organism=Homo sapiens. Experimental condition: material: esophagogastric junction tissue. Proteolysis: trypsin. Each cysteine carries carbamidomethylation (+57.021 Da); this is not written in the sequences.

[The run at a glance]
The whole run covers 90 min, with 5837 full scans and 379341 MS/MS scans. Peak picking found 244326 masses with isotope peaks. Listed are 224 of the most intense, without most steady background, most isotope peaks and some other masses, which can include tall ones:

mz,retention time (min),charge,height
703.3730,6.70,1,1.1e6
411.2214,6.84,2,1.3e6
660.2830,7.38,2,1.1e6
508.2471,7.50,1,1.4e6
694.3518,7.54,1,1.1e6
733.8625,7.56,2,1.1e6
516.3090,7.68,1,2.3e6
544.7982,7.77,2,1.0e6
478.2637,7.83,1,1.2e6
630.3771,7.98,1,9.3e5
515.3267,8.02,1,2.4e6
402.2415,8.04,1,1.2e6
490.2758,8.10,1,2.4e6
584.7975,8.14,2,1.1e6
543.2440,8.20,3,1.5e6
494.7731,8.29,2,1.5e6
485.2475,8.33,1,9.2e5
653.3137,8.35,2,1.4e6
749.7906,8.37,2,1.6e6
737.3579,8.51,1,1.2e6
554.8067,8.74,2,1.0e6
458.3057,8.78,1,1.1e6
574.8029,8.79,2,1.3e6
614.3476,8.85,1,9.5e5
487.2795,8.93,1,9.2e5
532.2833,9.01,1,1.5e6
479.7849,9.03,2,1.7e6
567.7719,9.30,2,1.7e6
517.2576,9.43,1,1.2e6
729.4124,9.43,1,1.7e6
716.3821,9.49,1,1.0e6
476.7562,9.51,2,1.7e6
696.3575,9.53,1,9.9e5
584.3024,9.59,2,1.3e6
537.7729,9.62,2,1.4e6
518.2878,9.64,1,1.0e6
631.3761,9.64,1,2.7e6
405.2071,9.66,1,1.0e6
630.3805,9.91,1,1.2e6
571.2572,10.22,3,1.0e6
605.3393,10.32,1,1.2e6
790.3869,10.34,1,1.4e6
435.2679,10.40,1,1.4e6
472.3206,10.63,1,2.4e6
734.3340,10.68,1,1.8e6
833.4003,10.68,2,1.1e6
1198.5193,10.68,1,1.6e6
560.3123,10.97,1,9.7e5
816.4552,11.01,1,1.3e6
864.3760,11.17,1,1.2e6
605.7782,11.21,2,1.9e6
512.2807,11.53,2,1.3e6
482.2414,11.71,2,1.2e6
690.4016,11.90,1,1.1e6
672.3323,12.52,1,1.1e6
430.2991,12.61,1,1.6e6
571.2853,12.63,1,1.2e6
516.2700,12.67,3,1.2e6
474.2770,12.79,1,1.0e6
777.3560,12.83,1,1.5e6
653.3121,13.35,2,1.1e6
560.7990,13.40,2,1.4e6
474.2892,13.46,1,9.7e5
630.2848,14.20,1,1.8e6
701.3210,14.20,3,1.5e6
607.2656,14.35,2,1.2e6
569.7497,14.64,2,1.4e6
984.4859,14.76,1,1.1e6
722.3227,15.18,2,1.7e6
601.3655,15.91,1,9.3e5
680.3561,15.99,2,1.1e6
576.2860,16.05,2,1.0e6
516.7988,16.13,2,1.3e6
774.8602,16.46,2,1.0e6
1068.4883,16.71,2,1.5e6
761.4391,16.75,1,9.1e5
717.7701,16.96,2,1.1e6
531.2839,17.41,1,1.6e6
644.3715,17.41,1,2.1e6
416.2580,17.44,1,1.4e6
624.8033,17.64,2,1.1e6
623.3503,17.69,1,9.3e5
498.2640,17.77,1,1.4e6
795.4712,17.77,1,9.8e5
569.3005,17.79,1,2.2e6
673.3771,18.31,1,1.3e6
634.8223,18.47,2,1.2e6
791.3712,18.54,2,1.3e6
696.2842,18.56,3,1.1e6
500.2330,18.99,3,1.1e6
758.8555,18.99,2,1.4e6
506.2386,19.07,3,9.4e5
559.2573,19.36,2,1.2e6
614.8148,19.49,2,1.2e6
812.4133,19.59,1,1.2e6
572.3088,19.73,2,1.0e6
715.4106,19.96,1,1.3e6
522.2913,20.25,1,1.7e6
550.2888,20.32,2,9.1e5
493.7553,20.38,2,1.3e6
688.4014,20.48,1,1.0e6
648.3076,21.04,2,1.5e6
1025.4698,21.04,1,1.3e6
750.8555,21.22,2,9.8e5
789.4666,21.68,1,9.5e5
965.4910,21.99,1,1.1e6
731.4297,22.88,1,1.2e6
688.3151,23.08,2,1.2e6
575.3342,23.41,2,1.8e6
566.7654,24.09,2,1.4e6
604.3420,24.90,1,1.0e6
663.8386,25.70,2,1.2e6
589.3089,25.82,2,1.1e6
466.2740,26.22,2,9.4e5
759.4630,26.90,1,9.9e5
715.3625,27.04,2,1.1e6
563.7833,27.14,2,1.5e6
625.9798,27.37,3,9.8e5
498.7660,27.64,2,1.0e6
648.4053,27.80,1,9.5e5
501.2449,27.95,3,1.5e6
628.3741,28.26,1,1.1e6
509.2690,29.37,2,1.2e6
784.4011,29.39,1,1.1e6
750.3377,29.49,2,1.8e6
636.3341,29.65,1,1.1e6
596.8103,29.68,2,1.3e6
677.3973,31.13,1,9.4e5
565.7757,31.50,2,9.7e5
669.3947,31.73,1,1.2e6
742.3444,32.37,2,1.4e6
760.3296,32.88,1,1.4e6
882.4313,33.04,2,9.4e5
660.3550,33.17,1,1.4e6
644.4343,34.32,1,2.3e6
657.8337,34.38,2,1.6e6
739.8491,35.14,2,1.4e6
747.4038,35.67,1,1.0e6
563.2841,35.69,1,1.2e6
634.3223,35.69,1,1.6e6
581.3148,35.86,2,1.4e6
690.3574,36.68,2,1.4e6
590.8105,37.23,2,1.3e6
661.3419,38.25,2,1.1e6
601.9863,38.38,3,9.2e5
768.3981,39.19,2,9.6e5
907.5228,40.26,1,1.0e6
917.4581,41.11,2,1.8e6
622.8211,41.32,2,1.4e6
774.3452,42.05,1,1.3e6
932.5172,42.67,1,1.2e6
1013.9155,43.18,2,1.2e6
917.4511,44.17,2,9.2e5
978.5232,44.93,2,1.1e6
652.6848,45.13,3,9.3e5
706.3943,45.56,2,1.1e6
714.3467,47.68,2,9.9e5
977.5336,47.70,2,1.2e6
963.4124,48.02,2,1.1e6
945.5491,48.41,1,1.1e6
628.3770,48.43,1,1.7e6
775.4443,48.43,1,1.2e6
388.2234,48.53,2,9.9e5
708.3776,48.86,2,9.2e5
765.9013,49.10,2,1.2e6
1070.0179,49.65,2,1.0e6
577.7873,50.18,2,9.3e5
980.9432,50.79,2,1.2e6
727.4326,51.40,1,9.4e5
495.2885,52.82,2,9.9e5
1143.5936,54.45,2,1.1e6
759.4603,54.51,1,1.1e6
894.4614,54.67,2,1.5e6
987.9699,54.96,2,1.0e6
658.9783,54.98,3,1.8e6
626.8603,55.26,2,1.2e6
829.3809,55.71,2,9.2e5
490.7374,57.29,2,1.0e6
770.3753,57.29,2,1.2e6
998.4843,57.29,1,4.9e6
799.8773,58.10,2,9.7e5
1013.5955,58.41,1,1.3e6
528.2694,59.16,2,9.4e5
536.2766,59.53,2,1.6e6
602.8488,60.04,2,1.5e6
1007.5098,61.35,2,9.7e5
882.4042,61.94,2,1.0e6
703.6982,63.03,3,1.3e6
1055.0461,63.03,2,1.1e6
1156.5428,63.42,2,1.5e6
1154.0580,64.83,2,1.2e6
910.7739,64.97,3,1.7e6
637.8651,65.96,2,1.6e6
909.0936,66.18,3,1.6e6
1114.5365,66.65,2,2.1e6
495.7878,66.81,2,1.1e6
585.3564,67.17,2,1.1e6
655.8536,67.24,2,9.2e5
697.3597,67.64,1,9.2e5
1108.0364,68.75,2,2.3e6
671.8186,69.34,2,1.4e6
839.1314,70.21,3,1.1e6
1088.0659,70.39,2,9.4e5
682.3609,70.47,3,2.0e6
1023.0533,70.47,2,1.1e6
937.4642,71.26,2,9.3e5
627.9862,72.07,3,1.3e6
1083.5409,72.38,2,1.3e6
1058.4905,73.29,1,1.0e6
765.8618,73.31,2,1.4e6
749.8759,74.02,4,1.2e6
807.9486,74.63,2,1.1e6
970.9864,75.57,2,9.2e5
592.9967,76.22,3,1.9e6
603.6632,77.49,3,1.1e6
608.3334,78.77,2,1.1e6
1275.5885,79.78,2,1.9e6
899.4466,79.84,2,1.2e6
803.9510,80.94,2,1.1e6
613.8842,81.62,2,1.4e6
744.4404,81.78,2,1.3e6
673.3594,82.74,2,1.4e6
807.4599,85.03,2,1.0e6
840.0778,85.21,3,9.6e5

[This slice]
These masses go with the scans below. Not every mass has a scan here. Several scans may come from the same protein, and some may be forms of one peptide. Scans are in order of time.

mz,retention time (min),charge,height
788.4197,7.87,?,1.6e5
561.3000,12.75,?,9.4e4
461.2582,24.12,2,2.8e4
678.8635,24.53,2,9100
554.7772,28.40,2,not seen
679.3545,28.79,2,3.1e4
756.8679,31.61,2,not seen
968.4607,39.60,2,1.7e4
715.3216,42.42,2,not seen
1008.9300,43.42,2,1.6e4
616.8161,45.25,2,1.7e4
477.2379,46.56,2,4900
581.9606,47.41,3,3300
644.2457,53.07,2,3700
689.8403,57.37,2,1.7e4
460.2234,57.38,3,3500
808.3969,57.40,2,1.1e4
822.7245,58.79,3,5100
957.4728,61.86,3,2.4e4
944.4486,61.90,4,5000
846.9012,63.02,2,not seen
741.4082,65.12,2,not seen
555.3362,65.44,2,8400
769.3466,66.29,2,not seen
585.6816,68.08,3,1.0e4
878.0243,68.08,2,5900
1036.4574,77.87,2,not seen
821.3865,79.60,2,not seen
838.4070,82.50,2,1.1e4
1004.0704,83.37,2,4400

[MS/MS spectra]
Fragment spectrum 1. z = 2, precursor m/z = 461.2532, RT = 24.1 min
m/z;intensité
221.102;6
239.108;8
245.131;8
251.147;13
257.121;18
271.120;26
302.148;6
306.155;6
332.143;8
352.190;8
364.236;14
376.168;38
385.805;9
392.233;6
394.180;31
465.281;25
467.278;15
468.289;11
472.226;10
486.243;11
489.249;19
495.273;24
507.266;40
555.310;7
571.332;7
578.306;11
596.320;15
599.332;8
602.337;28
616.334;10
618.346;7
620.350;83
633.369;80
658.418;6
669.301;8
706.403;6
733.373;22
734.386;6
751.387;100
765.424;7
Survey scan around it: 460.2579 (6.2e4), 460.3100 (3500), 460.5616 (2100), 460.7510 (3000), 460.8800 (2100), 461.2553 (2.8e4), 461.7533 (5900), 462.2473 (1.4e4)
Top candidate: AVMLLHTH
Estimated confidence: high
Protein: Stalled ribosome sensor GCN1 (GCN1, Q92616)
Peak identities:
257.121 → y2
394.180 → y3
507.266 → y4
620.350 → y5
751.387 → y6
302.148 → b3
239.108 → y2-H2O
376.168 → y3-H2O
489.249 → y4-H2O
245.131 → y4-H2O 2+
602.337 → y5-H2O
733.373 → y6-H2O
251.147 → int. LH
465.281 → int. LLHT
495.273 → int. MLLH

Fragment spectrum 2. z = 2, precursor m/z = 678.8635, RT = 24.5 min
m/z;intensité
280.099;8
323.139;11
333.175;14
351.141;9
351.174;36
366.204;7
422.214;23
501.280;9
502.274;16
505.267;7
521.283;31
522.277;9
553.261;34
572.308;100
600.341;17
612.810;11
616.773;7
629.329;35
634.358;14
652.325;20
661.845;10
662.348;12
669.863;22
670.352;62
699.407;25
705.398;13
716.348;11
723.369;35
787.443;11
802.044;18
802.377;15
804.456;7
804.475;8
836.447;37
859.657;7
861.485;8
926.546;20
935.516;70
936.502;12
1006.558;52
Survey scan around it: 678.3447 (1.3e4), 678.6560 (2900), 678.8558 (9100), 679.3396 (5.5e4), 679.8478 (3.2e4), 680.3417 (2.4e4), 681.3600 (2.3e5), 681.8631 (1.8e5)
Top candidate: VNHAVLAVGYGEK
Estimated confidence: high
Protein: Pro-cathepsin H (CTSH, P09668)
Peak identities:
333.175 → y3
553.261 → y5
652.325 → y6
723.369 → y7
836.447 → y8
935.516 → y9
1006.558 → y10
572.308 → y11 2+
629.329 → y12 2+
351.174 → b3
422.214 → b4
521.283 → b5
634.358 → b6
705.398 → b7
804.475 → b8
861.485 → b9
787.443 → b8-NH3
669.863 → prec-H2O 2+
670.352 → prec-NH3 2+

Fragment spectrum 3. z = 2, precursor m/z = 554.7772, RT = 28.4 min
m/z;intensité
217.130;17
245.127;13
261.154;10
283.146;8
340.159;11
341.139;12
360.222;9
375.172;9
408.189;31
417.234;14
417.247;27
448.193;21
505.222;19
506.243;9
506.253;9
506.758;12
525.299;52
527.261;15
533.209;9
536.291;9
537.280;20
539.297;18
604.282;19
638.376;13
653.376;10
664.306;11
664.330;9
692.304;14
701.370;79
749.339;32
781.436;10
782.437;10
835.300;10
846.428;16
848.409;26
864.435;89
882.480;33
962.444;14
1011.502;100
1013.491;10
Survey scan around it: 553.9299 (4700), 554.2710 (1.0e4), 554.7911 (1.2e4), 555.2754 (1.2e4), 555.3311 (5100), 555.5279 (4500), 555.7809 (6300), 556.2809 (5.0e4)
Top candidate: PFYFHGVNK
Estimated confidence: high
Protein: Beta-glucuronidase (GUSB, P08236)
Peak identities:
261.154 → y2
360.222 → y3
417.247 → y4
701.370 → y6
864.435 → y7
1011.502 → y8
506.253 → y8 2+
245.127 → b2
408.189 → b3
749.339 → b6
375.172 → b6 2+
848.409 → b7
962.444 → b8
537.280 → y5-NH3
217.130 → a2
448.193 → int. YFH

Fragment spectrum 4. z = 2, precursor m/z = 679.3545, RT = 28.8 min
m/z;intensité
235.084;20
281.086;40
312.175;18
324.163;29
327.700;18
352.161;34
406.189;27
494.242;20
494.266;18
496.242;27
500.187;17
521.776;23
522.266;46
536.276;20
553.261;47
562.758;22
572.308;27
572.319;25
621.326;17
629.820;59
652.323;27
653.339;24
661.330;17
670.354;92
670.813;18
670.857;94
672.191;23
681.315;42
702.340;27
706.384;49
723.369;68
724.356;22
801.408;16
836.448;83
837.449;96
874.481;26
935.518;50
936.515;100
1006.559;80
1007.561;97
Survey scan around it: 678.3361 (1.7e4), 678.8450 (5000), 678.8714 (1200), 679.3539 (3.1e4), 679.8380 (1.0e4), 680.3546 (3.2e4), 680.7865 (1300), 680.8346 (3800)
Relative to scan 2, this peptide measures about 0.98 Da heavier. The peaks in common include that scan's y5, y6, y7, y8, y9, y10 and y11 2+. Moved by the same mass, divided by the ion's charge: that scan's b3 to 352.161, b5 to 522.266, b7 to 706.384, y12 2+ to 629.820.
Top candidate: VN(+0.98)HAVLAVGYGEK
Estimated confidence: high
Protein: Pro-cathepsin H (CTSH, P09668)
Peak identities:
496.242 → y4
553.261 → y5
652.323 → y6
723.369 → y7
836.448 → y8
935.518 → y9
1006.559 → y10
572.308 → y11 2+
629.820 → y12 2+
352.161 → b3
522.266 → b5
706.384 → b7
324.163 → a3
670.354 → prec-H2O 2+
670.857 → prec-NH3 2+
1007.561 → y10 13C

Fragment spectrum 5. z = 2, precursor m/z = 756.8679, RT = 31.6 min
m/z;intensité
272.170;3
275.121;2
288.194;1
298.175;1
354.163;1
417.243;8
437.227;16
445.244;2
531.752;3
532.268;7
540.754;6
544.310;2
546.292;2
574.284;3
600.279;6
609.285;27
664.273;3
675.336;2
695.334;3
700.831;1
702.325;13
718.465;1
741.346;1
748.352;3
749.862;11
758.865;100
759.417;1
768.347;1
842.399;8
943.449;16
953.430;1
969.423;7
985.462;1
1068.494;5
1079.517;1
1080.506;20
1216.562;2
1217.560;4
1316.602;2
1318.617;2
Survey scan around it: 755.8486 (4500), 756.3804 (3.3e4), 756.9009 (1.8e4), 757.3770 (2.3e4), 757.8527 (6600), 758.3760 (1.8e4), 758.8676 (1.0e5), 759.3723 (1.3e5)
Top candidate: PVTFVSNSNYAADK
Estimated confidence: fairly high
Protein: Beta-glucuronidase (GUSB, P08236)
Peak identities:
768.347 → y7
969.423 → y9
1068.494 → y10
1316.602 → y12
298.175 → b3
445.244 → b4
544.310 → b5
748.352 → prec-NH3 2+

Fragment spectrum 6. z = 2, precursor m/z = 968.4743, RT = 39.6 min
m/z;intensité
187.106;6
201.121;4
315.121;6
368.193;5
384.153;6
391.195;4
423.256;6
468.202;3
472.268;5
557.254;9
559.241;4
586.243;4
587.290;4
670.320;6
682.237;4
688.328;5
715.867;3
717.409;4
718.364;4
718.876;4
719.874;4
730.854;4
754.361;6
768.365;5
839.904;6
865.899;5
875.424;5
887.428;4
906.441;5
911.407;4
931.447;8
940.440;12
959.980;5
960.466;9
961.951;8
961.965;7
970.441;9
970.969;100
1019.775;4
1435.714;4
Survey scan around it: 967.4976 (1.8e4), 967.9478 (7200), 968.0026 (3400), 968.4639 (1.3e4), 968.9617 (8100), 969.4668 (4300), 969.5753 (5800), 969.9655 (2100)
Top candidate: SVANEPASHLESAGYYLK
Estimated confidence: low
Protein: Beta-glucuronidase (GUSB, P08236), if the peptide is right
Peak identities:
423.256 → y3
1435.714 → y13
718.364 → y13 2+
839.904 → y15 2+
875.424 → y16 2+
187.106 → b2

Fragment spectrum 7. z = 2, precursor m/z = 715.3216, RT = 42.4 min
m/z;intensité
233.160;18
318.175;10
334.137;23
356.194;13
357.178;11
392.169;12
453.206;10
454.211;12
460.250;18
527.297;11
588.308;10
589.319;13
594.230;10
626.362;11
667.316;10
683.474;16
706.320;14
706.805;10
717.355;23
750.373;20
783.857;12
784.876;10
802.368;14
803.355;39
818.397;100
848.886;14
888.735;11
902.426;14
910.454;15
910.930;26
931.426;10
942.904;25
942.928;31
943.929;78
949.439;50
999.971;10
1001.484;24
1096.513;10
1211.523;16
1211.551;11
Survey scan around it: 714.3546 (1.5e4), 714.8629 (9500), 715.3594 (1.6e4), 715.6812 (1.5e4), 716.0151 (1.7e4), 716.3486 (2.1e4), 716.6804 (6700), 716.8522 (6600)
Top candidate: FADFMTEQSPTR
Estimated confidence: high
Protein: Beta-glucuronidase (GUSB, P08236)
Peak identities:
460.250 → y4
588.308 → y5
717.355 → y6
818.397 → y7
949.439 → y8
1096.513 → y9
1211.523 → y10
334.137 → b3
356.194 → y3-NH3
931.426 → y8-H2O
594.230 → b5-H2O
706.320 → prec-H2O 2+
706.805 → prec-NH3 2+

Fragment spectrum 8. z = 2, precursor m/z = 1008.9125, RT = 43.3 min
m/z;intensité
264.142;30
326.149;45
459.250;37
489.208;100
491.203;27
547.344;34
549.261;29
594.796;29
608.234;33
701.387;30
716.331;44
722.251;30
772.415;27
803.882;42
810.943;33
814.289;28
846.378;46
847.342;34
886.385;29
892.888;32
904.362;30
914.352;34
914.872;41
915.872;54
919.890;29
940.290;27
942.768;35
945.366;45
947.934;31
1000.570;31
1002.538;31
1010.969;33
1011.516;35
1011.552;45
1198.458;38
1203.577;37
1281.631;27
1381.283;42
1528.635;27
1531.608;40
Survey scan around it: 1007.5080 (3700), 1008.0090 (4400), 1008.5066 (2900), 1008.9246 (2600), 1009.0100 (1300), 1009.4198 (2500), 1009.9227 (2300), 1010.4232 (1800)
Top candidate: TSHYPYAEEVMQMCDR
Estimated confidence: low
Protein: Beta-glucuronidase (GUSB, P08236), if the peptide is right
Peak identities:
1528.635 → y12
914.872 → y14 2+
326.149 → b3
489.208 → b4

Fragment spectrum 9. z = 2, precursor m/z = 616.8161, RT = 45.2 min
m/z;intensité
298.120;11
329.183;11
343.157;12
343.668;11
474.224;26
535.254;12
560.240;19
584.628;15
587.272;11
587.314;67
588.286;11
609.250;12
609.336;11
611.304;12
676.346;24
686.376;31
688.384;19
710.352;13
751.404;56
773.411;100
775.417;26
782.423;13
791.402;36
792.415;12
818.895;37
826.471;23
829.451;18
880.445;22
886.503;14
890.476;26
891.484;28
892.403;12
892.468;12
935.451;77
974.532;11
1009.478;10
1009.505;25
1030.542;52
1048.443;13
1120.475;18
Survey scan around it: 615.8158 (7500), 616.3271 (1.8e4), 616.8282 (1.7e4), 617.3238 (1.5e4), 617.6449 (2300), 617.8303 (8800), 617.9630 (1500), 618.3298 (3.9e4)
Top candidate: AMGSLSVLSPDR
Estimated confidence: high
Protein: Stalled ribosome sensor GCN1 (GCN1, Q92616)
Peak identities:
474.224 → y4
587.314 → y5
686.376 → y6
773.411 → y7
886.503 → y8
1030.542 → y10

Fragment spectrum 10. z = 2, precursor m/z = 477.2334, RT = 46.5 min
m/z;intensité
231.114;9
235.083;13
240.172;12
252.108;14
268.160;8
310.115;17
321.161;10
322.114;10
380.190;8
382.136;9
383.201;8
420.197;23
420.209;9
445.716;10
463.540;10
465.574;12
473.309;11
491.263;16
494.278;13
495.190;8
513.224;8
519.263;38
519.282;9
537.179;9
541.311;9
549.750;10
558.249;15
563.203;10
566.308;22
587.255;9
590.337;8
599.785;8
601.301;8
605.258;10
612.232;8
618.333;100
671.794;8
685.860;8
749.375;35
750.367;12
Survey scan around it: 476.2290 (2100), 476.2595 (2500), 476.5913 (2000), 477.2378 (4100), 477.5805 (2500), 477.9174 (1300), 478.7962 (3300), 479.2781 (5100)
Top candidate: NHPAVVMW
Estimated confidence: high
Protein: Beta-glucuronidase (GUSB, P08236)
Peak identities:
420.209 → y7 2+
252.108 → b2
420.197 → b4
519.263 → b5
618.333 → b6
749.375 → b7
235.083 → b2-NH3
601.301 → b6-NH3
321.161 → a3
590.337 → a6
231.114 → int. VM

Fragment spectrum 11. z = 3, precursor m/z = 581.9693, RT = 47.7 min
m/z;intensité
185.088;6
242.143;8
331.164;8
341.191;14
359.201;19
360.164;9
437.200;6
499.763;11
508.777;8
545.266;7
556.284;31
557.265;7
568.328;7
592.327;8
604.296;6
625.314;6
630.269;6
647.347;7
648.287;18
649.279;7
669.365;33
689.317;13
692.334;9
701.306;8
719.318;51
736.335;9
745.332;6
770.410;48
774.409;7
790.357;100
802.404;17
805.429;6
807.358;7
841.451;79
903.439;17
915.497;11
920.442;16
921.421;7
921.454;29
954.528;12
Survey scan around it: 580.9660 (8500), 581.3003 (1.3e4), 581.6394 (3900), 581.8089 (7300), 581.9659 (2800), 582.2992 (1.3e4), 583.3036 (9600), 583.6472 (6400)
Top candidate: KCMLDAALATLNTHGK
Estimated confidence: high
Protein: Stalled ribosome sensor GCN1 (GCN1, Q92616)
Peak identities:
341.191 → y3
556.284 → y5
669.365 → y6
770.410 → y7
841.451 → y8
954.528 → y9
648.287 → b5
719.318 → b6
360.164 → b6 2+
790.357 → b7
903.439 → b8
630.269 → b5-H2O
701.306 → b6-H2O

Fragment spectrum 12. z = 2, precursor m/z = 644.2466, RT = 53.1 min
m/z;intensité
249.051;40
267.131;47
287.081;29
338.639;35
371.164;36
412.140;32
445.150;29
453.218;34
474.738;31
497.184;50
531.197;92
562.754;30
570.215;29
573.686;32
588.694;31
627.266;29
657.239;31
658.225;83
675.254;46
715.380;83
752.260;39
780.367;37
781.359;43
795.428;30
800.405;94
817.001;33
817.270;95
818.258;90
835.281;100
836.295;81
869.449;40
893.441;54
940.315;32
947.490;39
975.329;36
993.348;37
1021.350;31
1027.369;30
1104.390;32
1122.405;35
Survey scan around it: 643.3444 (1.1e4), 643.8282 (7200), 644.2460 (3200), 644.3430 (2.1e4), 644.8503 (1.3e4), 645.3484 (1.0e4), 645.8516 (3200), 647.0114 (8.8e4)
Top candidate: NQGACGSCWTF
Estimated confidence: high
Protein: Pro-cathepsin H (CTSH, P09668)
Peak identities:
267.131 → y2
453.218 → y3
371.164 → b4
531.197 → b5
675.254 → b7
835.281 → b8
1021.350 → b9
1122.405 → b10
1027.369 → y9-H2O
570.215 → b6-H2O
657.239 → b7-H2O
658.225 → b7-NH3
817.270 → b8-H2O
818.258 → b8-NH3
1104.390 → b10-H2O

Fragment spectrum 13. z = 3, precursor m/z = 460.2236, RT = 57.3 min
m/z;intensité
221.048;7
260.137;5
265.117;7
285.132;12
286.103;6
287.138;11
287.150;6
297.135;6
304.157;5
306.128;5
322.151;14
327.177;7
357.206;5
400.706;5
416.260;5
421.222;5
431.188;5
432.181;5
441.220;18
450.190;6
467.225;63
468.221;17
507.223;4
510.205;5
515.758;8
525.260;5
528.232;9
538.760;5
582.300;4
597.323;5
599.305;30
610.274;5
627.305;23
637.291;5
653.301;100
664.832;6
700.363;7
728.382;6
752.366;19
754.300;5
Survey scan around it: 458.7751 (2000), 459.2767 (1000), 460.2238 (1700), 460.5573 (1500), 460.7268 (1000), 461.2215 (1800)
Top candidate: HFVGWVWYER
Estimated confidence: high
Protein: Beta-glucuronidase (GUSB, P08236)
Peak identities:
304.157 → y2
467.225 → y3
653.301 → y4
752.366 → y5
285.132 → b2
441.220 → b4
627.305 → b5
287.138 → y2-NH3
450.190 → y3-NH3
538.760 → y8-H2O 2+
599.305 → a5

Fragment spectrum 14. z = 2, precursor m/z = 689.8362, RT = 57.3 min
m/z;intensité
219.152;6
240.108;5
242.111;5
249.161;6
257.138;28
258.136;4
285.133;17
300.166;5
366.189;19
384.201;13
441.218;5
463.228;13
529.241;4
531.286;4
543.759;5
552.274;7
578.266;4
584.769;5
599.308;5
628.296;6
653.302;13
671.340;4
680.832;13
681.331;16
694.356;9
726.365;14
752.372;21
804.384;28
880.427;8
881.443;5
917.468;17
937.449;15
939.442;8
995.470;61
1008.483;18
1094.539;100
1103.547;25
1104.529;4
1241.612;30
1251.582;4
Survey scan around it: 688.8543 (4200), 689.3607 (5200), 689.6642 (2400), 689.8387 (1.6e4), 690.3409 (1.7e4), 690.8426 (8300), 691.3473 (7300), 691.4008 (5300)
The same neutral mass as scan 13, in a different charge state and at about the same time. Recurring here: scan 13's b2, b4, y4 and y5.
Top candidate: HFVGWVWYER
Estimated confidence: high
Protein: Beta-glucuronidase (GUSB, P08236)
Peak identities:
653.302 → y4
752.372 → y5
995.470 → y7
1094.539 → y8
1241.612 → y9
285.133 → b2
384.201 → b3
441.218 → b4
726.365 → b6
366.189 → b3-H2O
257.138 → a2
680.832 → prec-H2O 2+
681.331 → prec-NH3 2+

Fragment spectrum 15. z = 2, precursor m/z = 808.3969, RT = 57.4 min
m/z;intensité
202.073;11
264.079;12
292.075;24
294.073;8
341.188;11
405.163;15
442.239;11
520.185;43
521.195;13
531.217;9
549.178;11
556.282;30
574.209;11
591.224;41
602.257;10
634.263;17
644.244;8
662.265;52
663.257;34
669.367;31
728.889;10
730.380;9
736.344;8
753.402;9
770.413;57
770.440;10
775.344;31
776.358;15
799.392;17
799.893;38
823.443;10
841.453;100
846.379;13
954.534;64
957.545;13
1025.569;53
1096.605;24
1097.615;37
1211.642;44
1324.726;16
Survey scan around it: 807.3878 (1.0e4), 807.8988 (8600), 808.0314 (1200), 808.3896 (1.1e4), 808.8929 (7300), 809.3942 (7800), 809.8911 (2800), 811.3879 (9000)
Against scan 11, this peptide measures about 128.11 Da lighter. Shared peaks include that scan's y3, y5, y6, y7, y8 and y9. Moved by the same mass: that scan's b5 to 520.185 (b4 here), b6 to 591.224 (b5 here), b7 to 662.265 (b6 here), b8 to 775.344 (b7 here).
Top candidate: CMLDAALATLNTHGK
Estimated confidence: high
Protein: Stalled ribosome sensor GCN1 (GCN1, Q92616)
Peak identities:
341.188 → y3
442.239 → y4
556.282 → y5
669.367 → y6
770.413 → y7
841.453 → y8
954.534 → y9
1025.569 → y10
1096.605 → y11
1211.642 → y12
1324.726 → y13
292.075 → b2
405.163 → b3
520.185 → b4
591.224 → b5
662.265 → b6
775.344 → b7
846.379 → b8
823.443 → y8-H2O
644.244 → b6-H2O
264.079 → a2
634.263 → a6
799.392 → prec-H2O 2+
799.893 → prec-NH3 2+

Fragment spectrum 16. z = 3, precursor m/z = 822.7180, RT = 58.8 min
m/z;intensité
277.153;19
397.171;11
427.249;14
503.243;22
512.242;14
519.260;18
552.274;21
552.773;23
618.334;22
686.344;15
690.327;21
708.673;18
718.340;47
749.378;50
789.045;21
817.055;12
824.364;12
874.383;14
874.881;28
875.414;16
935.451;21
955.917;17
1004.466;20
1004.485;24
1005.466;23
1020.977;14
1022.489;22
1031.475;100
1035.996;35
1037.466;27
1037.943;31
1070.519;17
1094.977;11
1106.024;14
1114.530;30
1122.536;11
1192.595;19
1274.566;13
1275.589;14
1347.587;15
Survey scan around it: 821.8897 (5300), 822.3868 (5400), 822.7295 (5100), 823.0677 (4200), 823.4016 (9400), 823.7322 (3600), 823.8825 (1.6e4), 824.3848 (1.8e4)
Relative to scan 10, this peptide measures about 1512.68 Da heavier. Recurring here: scan 10's b5, b6 and b7.
Top candidate: NHPAVVMWSVANEPASHLESAGY
Estimated confidence: fairly high
Protein: Beta-glucuronidase (GUSB, P08236)
Peak identities:
397.171 → y4
1031.475 → y10
1274.566 → y12
519.260 → b5
618.334 → b6
749.378 → b7
935.451 → b8
1022.489 → b9
1192.595 → b11
718.340 → b13 2+
1114.530 → b21 2+
1004.485 → b9-H2O
1005.466 → b9-NH3
503.243 → b9-NH3 2+
552.274 → b10-H2O 2+
552.773 → b10-NH3 2+
1070.519 → b20-NH3 2+
1106.024 → b21-NH3 2+
817.055 → prec-NH3 3+

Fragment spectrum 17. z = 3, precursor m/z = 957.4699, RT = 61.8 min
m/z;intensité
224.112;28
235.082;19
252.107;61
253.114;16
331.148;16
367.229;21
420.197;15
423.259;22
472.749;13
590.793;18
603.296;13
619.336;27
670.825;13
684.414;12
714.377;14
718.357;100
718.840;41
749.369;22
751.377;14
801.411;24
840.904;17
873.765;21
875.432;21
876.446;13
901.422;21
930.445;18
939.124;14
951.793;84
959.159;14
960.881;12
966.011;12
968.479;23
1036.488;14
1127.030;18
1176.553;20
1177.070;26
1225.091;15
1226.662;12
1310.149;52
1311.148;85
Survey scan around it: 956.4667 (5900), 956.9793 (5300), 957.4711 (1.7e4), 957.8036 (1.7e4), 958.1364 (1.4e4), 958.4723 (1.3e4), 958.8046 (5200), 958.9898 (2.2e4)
Compared with scan 16, the neutral mass is about 404.26 Da heavier. Recurring here: scan 16's b7 and b13 2+. Moved by the same mass: that scan's y4 to 801.411 (y7 here).
Top candidate: NHPAVVMWSVANEPASHLESAGYYLK
Estimated confidence: high
Protein: Beta-glucuronidase (GUSB, P08236)
Peak identities:
423.259 → y3
714.377 → y6
801.411 → y7
930.445 → y8
590.793 → y10 2+
875.432 → y16 2+
968.479 → y18 2+
1127.030 → y20 2+
1176.553 → y21 2+
1310.149 → y24 2+
873.765 → y24 3+
252.107 → b2
420.197 → b4
749.369 → b7
718.357 → b13 2+
235.082 → b2-NH3
331.148 → b3-H2O
224.112 → a2
951.793 → prec-NH3 3+

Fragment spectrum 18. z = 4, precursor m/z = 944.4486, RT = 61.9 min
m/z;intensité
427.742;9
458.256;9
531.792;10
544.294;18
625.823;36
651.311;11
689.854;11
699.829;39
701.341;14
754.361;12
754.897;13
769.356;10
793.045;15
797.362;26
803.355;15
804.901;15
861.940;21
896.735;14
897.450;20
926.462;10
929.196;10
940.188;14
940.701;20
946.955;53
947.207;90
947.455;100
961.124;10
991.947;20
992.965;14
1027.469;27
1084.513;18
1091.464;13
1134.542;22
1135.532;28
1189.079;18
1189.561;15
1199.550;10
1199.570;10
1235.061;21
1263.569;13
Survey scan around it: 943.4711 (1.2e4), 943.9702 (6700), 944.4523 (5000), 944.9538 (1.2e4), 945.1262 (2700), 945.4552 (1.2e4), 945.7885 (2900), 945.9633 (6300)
Top candidate: YQKPIIQSEYGAETIAGFHQDPPLM(+15.99)FTEEYQK
Estimated confidence: fairly high
Protein: Beta-glucuronidase (GUSB, P08236)
Peak identities:
797.362 → y6
1091.464 → y8
651.311 → y10 2+
699.829 → y11 2+
991.947 → y16 2+
1027.469 → y17 2+
1134.542 → y19 2+
896.735 → y23 3+
544.294 → b9 2+
625.823 → b10 2+
689.854 → b12 2+
754.361 → b13 2+
804.901 → b14 2+
1189.079 → b21 2+
793.045 → b21 3+
427.742 → b7-NH3 2+
940.188 → prec-NH3 4+

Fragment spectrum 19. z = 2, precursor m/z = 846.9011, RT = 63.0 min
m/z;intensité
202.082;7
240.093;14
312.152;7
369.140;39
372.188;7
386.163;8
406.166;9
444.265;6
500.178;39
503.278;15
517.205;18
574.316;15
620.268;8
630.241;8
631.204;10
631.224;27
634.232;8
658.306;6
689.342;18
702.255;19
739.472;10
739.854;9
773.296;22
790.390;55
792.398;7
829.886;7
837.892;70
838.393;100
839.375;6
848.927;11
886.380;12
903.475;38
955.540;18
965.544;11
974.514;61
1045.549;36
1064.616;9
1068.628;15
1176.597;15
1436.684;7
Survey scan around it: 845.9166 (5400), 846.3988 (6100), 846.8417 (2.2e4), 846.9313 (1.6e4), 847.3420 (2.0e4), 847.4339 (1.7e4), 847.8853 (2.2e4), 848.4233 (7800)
Top candidate: QQEMMAALTDAIQDK
Estimated confidence: high
Protein: Stalled ribosome sensor GCN1 (GCN1, Q92616)
Peak identities:
503.278 → y4
574.316 → y5
689.342 → y6
790.390 → y7
903.475 → y8
974.514 → y9
1045.549 → y10
1176.597 → y11
1436.684 → y13
386.163 → b3
517.205 → b4
372.188 → y3-H2O
369.140 → b3-NH3
500.178 → b4-NH3
630.241 → b5-H2O
631.224 → b5-NH3
702.255 → b6-NH3
773.296 → b7-NH3
886.380 → b8-NH3
837.892 → prec-H2O 2+
838.393 → prec-NH3 2+

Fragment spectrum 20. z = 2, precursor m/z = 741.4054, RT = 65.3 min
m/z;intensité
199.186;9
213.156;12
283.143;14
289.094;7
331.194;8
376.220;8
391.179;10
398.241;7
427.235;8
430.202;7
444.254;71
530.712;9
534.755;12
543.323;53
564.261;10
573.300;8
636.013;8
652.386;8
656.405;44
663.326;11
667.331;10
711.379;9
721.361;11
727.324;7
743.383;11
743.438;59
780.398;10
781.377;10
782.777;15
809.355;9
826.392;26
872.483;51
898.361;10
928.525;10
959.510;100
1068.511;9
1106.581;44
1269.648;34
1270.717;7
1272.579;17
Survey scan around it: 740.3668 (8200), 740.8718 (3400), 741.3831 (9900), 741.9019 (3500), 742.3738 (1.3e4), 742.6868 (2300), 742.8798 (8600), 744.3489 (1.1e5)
Top candidate: VLYFSESLVPTAR
Estimated confidence: high
Protein: Stalled ribosome sensor GCN1 (GCN1, Q92616)
Peak identities:
444.254 → y4
543.323 → y5
656.405 → y6
743.438 → y7
872.483 → y8
959.510 → y9
1106.581 → y10
1269.648 → y11
213.156 → b2
376.220 → b3
826.392 → b7
721.361 → b6-H2O

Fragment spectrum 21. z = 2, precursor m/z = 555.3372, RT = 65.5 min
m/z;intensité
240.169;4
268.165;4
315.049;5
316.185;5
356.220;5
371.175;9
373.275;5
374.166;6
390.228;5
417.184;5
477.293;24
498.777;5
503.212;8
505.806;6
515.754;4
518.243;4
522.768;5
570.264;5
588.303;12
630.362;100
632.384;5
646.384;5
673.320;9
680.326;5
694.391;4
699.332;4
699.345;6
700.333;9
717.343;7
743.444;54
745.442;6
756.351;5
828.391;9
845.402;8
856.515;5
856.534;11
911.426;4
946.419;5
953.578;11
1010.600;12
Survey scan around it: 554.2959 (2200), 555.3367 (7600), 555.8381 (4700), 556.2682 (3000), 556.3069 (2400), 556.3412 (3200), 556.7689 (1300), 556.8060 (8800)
Top candidate: VGPIIPCILK
Estimated confidence: high
Protein: Stalled ribosome sensor GCN1 (GCN1, Q92616)
Peak identities:
373.275 → y3
630.362 → y5
743.444 → y6
856.534 → y7
953.578 → y8
477.293 → y8 2+
1010.600 → y9
505.806 → y9 2+
268.165 → int. GPI
371.175 → int. IPC
694.391 → int. PIIPCI

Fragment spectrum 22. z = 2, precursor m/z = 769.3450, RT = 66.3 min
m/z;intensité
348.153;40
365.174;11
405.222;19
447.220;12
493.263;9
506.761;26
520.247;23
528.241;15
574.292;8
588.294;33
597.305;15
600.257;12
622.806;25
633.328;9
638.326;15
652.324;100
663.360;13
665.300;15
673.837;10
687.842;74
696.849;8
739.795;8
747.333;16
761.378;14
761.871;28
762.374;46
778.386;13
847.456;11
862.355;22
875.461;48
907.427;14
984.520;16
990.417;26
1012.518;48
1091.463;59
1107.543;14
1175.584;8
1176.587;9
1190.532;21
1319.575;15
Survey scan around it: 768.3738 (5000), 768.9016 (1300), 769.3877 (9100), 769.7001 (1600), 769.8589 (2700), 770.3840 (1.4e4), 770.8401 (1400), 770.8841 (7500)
Top candidate: AFEVTQDFMMYR
Estimated confidence: high
Protein: Pro-cathepsin H (CTSH, P09668)
Peak identities:
600.257 → y4
747.333 → y5
862.355 → y6
990.417 → y7
1091.463 → y8
1190.532 → y9
1319.575 → y10
348.153 → b3
447.220 → b4

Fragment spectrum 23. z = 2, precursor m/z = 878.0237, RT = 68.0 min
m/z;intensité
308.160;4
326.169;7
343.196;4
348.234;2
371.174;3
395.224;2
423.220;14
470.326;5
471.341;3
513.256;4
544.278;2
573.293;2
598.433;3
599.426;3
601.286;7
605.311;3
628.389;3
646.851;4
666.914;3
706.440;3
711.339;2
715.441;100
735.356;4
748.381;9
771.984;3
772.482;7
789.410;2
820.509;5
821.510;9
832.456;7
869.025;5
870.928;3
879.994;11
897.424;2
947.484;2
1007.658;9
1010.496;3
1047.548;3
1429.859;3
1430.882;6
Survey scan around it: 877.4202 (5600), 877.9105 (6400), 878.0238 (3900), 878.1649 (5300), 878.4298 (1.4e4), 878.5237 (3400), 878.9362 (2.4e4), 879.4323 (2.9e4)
Top candidate: DPLPPLDPQAIKPILK
Estimated confidence: fairly high
Protein: Stalled ribosome sensor GCN1 (GCN1, Q92616)
Peak identities:
470.326 → y4
598.433 → y5
1007.658 → y9
666.914 → y12 2+
1429.859 → y13
715.441 → y13 2+
771.984 → y14 2+
820.509 → y15 2+
326.169 → b3
423.220 → b4
748.381 → b7
706.440 → y13-H2O 2+
308.160 → b3-H2O
869.025 → prec-H2O 2+

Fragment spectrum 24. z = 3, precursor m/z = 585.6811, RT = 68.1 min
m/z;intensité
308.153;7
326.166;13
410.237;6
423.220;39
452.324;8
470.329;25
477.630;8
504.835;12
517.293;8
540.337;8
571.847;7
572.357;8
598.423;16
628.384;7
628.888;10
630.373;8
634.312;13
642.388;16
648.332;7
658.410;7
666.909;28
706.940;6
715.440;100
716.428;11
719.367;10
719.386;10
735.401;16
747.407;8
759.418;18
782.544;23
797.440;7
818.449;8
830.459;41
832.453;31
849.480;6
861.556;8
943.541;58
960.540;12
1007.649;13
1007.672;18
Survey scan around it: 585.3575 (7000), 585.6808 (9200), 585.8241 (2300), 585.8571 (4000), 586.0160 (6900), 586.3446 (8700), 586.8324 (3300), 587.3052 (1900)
Same neutral mass as scan 23, in a different charge state and at about the same time. Recurring here: that scan's b3, b4, y4, y5, y9, y12 2+ and y13 2+.
Top candidate: DPLPPLDPQAIKPILK
Estimated confidence: fairly high
Protein: Stalled ribosome sensor GCN1 (GCN1, Q92616)
Peak identities:
470.329 → y4
598.423 → y5
782.544 → y7
1007.649 → y9
666.909 → y12 2+
715.440 → y13 2+
326.166 → b3
423.220 → b4
410.237 → int. PQAI
648.332 → int. PPLDPQ
Probable second peptide in the scan: ILLAELEQLK [z=2] - y4 517.293, b5 540.337, y5 630.373, y6 759.418, y7 830.459, y8 943.541

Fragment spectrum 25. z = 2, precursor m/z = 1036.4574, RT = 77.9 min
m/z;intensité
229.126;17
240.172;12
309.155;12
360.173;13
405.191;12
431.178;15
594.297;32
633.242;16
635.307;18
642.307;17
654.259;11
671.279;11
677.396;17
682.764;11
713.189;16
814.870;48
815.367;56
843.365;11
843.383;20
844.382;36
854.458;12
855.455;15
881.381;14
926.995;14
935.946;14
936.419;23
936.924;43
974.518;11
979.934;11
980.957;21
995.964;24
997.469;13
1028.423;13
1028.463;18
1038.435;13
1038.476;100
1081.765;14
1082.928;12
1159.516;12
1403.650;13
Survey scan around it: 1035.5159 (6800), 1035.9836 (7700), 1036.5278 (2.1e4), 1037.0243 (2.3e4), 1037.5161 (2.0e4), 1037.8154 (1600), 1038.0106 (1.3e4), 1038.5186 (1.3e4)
Top candidate: no confident match

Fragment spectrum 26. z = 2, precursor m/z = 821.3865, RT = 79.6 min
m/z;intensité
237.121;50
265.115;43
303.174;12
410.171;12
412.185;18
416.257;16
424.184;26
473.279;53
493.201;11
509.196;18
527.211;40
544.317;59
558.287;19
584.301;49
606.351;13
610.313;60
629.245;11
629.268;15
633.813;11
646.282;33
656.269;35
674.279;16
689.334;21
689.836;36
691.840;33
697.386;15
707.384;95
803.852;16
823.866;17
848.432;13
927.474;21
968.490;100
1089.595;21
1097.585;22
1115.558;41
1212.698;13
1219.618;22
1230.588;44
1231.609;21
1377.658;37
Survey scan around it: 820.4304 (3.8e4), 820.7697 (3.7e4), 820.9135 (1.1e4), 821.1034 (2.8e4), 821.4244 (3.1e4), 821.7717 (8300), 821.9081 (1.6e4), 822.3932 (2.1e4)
Top candidate: TYFDFFNYAGLQR
Estimated confidence: high
Protein: Beta-glucuronidase (GUSB, P08236)
Peak identities:
303.174 → y2
416.257 → y3
473.279 → y4
544.317 → y5
707.384 → y6
968.490 → y8
1115.558 → y9
558.287 → y9 2+
1230.588 → y10
1377.658 → y11
689.334 → y11 2+
265.115 → b2
412.185 → b3
527.211 → b4
674.279 → b5
509.196 → b4-H2O
656.269 → b5-H2O
237.121 → a2
646.282 → a5
410.171 → int. FDF

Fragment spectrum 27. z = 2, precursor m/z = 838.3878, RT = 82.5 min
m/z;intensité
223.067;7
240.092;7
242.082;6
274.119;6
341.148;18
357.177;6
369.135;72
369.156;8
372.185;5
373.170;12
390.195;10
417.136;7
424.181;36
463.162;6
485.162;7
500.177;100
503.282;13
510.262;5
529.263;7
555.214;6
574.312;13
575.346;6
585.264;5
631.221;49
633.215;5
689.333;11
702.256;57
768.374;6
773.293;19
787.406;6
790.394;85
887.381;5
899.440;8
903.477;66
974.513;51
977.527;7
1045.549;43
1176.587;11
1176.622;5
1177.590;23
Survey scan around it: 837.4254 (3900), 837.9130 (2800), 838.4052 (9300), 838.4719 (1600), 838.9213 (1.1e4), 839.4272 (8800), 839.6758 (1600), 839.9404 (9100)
Compared with scan 19, the neutral mass is about 17.03 Da lighter. Shared peaks include scan 19's y4, y5, y6, y7, y8, y9, y10 and y11. Shifted by that mass: scan 19's b3 to 369.135, b4 to 500.177.
Top candidate: (-17.03)-QQEMMAALTDAIQDK
Estimated confidence: high
Protein: Stalled ribosome sensor GCN1 (GCN1, Q92616)
Peak identities:
390.195 → y3
503.282 → y4
574.312 → y5
689.333 → y6
790.394 → y7
903.477 → y8
974.513 → y9
1045.549 → y10
1176.587 → y11
369.135 → b3
500.177 → b4
631.221 → b5
702.256 → b6
773.293 → b7
372.185 → y3-H2O
373.170 → y3-NH3
223.067 → b2-NH3
341.148 → a3
274.119 → int. MAA
357.177 → int. IQD

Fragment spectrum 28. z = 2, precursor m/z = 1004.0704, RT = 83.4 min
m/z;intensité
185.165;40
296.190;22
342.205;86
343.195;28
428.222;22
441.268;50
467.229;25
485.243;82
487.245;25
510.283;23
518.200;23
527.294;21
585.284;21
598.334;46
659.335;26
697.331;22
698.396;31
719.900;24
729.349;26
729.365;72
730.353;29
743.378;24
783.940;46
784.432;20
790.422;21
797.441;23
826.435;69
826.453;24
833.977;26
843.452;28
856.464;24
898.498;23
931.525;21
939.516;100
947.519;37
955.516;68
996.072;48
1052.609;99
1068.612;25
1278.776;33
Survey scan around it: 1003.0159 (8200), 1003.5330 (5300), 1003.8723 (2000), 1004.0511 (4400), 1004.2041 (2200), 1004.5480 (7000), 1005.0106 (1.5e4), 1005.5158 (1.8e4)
Top candidate: LVEVQCLLLLEVLGGSHK
Estimated confidence: high
Protein: Stalled ribosome sensor GCN1 (GCN1, Q92616)
Peak identities:
428.222 → y4
485.243 → y5
598.334 → y6
826.435 → y8
939.516 → y9
1052.609 → y10
1278.776 → y12
719.900 → y13 2+
783.940 → y14 2+
947.519 → y17 2+
342.205 → b3
441.268 → b4
729.365 → b6
955.516 → b8
1068.612 → b9
467.229 → y5-H2O
185.165 → a2

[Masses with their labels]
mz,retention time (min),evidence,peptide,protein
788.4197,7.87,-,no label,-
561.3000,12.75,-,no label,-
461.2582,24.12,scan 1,AVMLLHTH,GCN1
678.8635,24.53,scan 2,VNHAVLAVGYGEK,CTSH
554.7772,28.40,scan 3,PFYFHGVNK,GUSB
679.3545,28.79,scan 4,VN(+0.98)HAVLAVGYGEK,CTSH
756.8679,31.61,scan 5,PVTFVSNSNYAADK,GUSB
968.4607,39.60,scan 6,SVANEPASHLESAGYYLK (uncertain),"GUSB, if the peptide is right"
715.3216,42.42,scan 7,FADFMTEQSPTR,GUSB
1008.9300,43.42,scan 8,TSHYPYAEEVMQMCDR (uncertain),"GUSB, if the peptide is right"
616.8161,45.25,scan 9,AMGSLSVLSPDR,GCN1
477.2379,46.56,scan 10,NHPAVVMW,GUSB
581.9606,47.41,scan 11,KCMLDAALATLNTHGK,GCN1
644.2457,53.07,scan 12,NQGACGSCWTF,CTSH
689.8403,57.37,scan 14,HFVGWVWYER,GUSB
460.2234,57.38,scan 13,HFVGWVWYER,GUSB
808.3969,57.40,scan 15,CMLDAALATLNTHGK,GCN1
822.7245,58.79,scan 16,NHPAVVMWSVANEPASHLESAGY,GUSB
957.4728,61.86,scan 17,NHPAVVMWSVANEPASHLESAGYYLK,GUSB
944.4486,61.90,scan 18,YQKPIIQSEYGAETIAGFHQDPPLM(+15.99)FTEEYQK,GUSB
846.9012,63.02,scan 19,QQEMMAALTDAIQDK,GCN1
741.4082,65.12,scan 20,VLYFSESLVPTAR,GCN1
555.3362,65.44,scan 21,VGPIIPCILK,GCN1
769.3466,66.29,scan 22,AFEVTQDFMMYR,CTSH
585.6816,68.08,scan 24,DPLPPLDPQAIKPILK,GCN1
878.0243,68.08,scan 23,DPLPPLDPQAIKPILK,GCN1
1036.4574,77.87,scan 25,no label,-
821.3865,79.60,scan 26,TYFDFFNYAGLQR,GUSB
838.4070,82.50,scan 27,(-17.03)-QQEMMAALTDAIQDK,GCN1
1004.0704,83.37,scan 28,LVEVQCLLLLEVLGGSHK,GCN1

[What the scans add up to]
- Scans 1, 9, 11, 15, 19, 20, 21, 23, 24, 27 and 28: 9 peptides of Stalled ribosome sensor GCN1 (GCN1, Q92616). These scans cover residues 142-159, 726-737, 950-957, 1274-1289, 1415-1429, 1775-1784, 1999-2011 and 2580-2595 of its 2671 residues.
- Scans 2, 4, 12 and 22: 3 peptides of Pro-cathepsin H (CTSH, P09668). These scans cover residues 134-144, 252-263 and 279-291 of its 335 residues.
- Scans 3, 5, 7, 10, 13, 14, 16, 17, 18 and 26: 9 peptides of Beta-glucuronidase (GUSB, P08236). These scans cover residues 94-103, 204-216, 342-350, 439-464, 478-491, 532-563 and 589-600 of its 651 residues. Scans 6 and 8 may belong here too.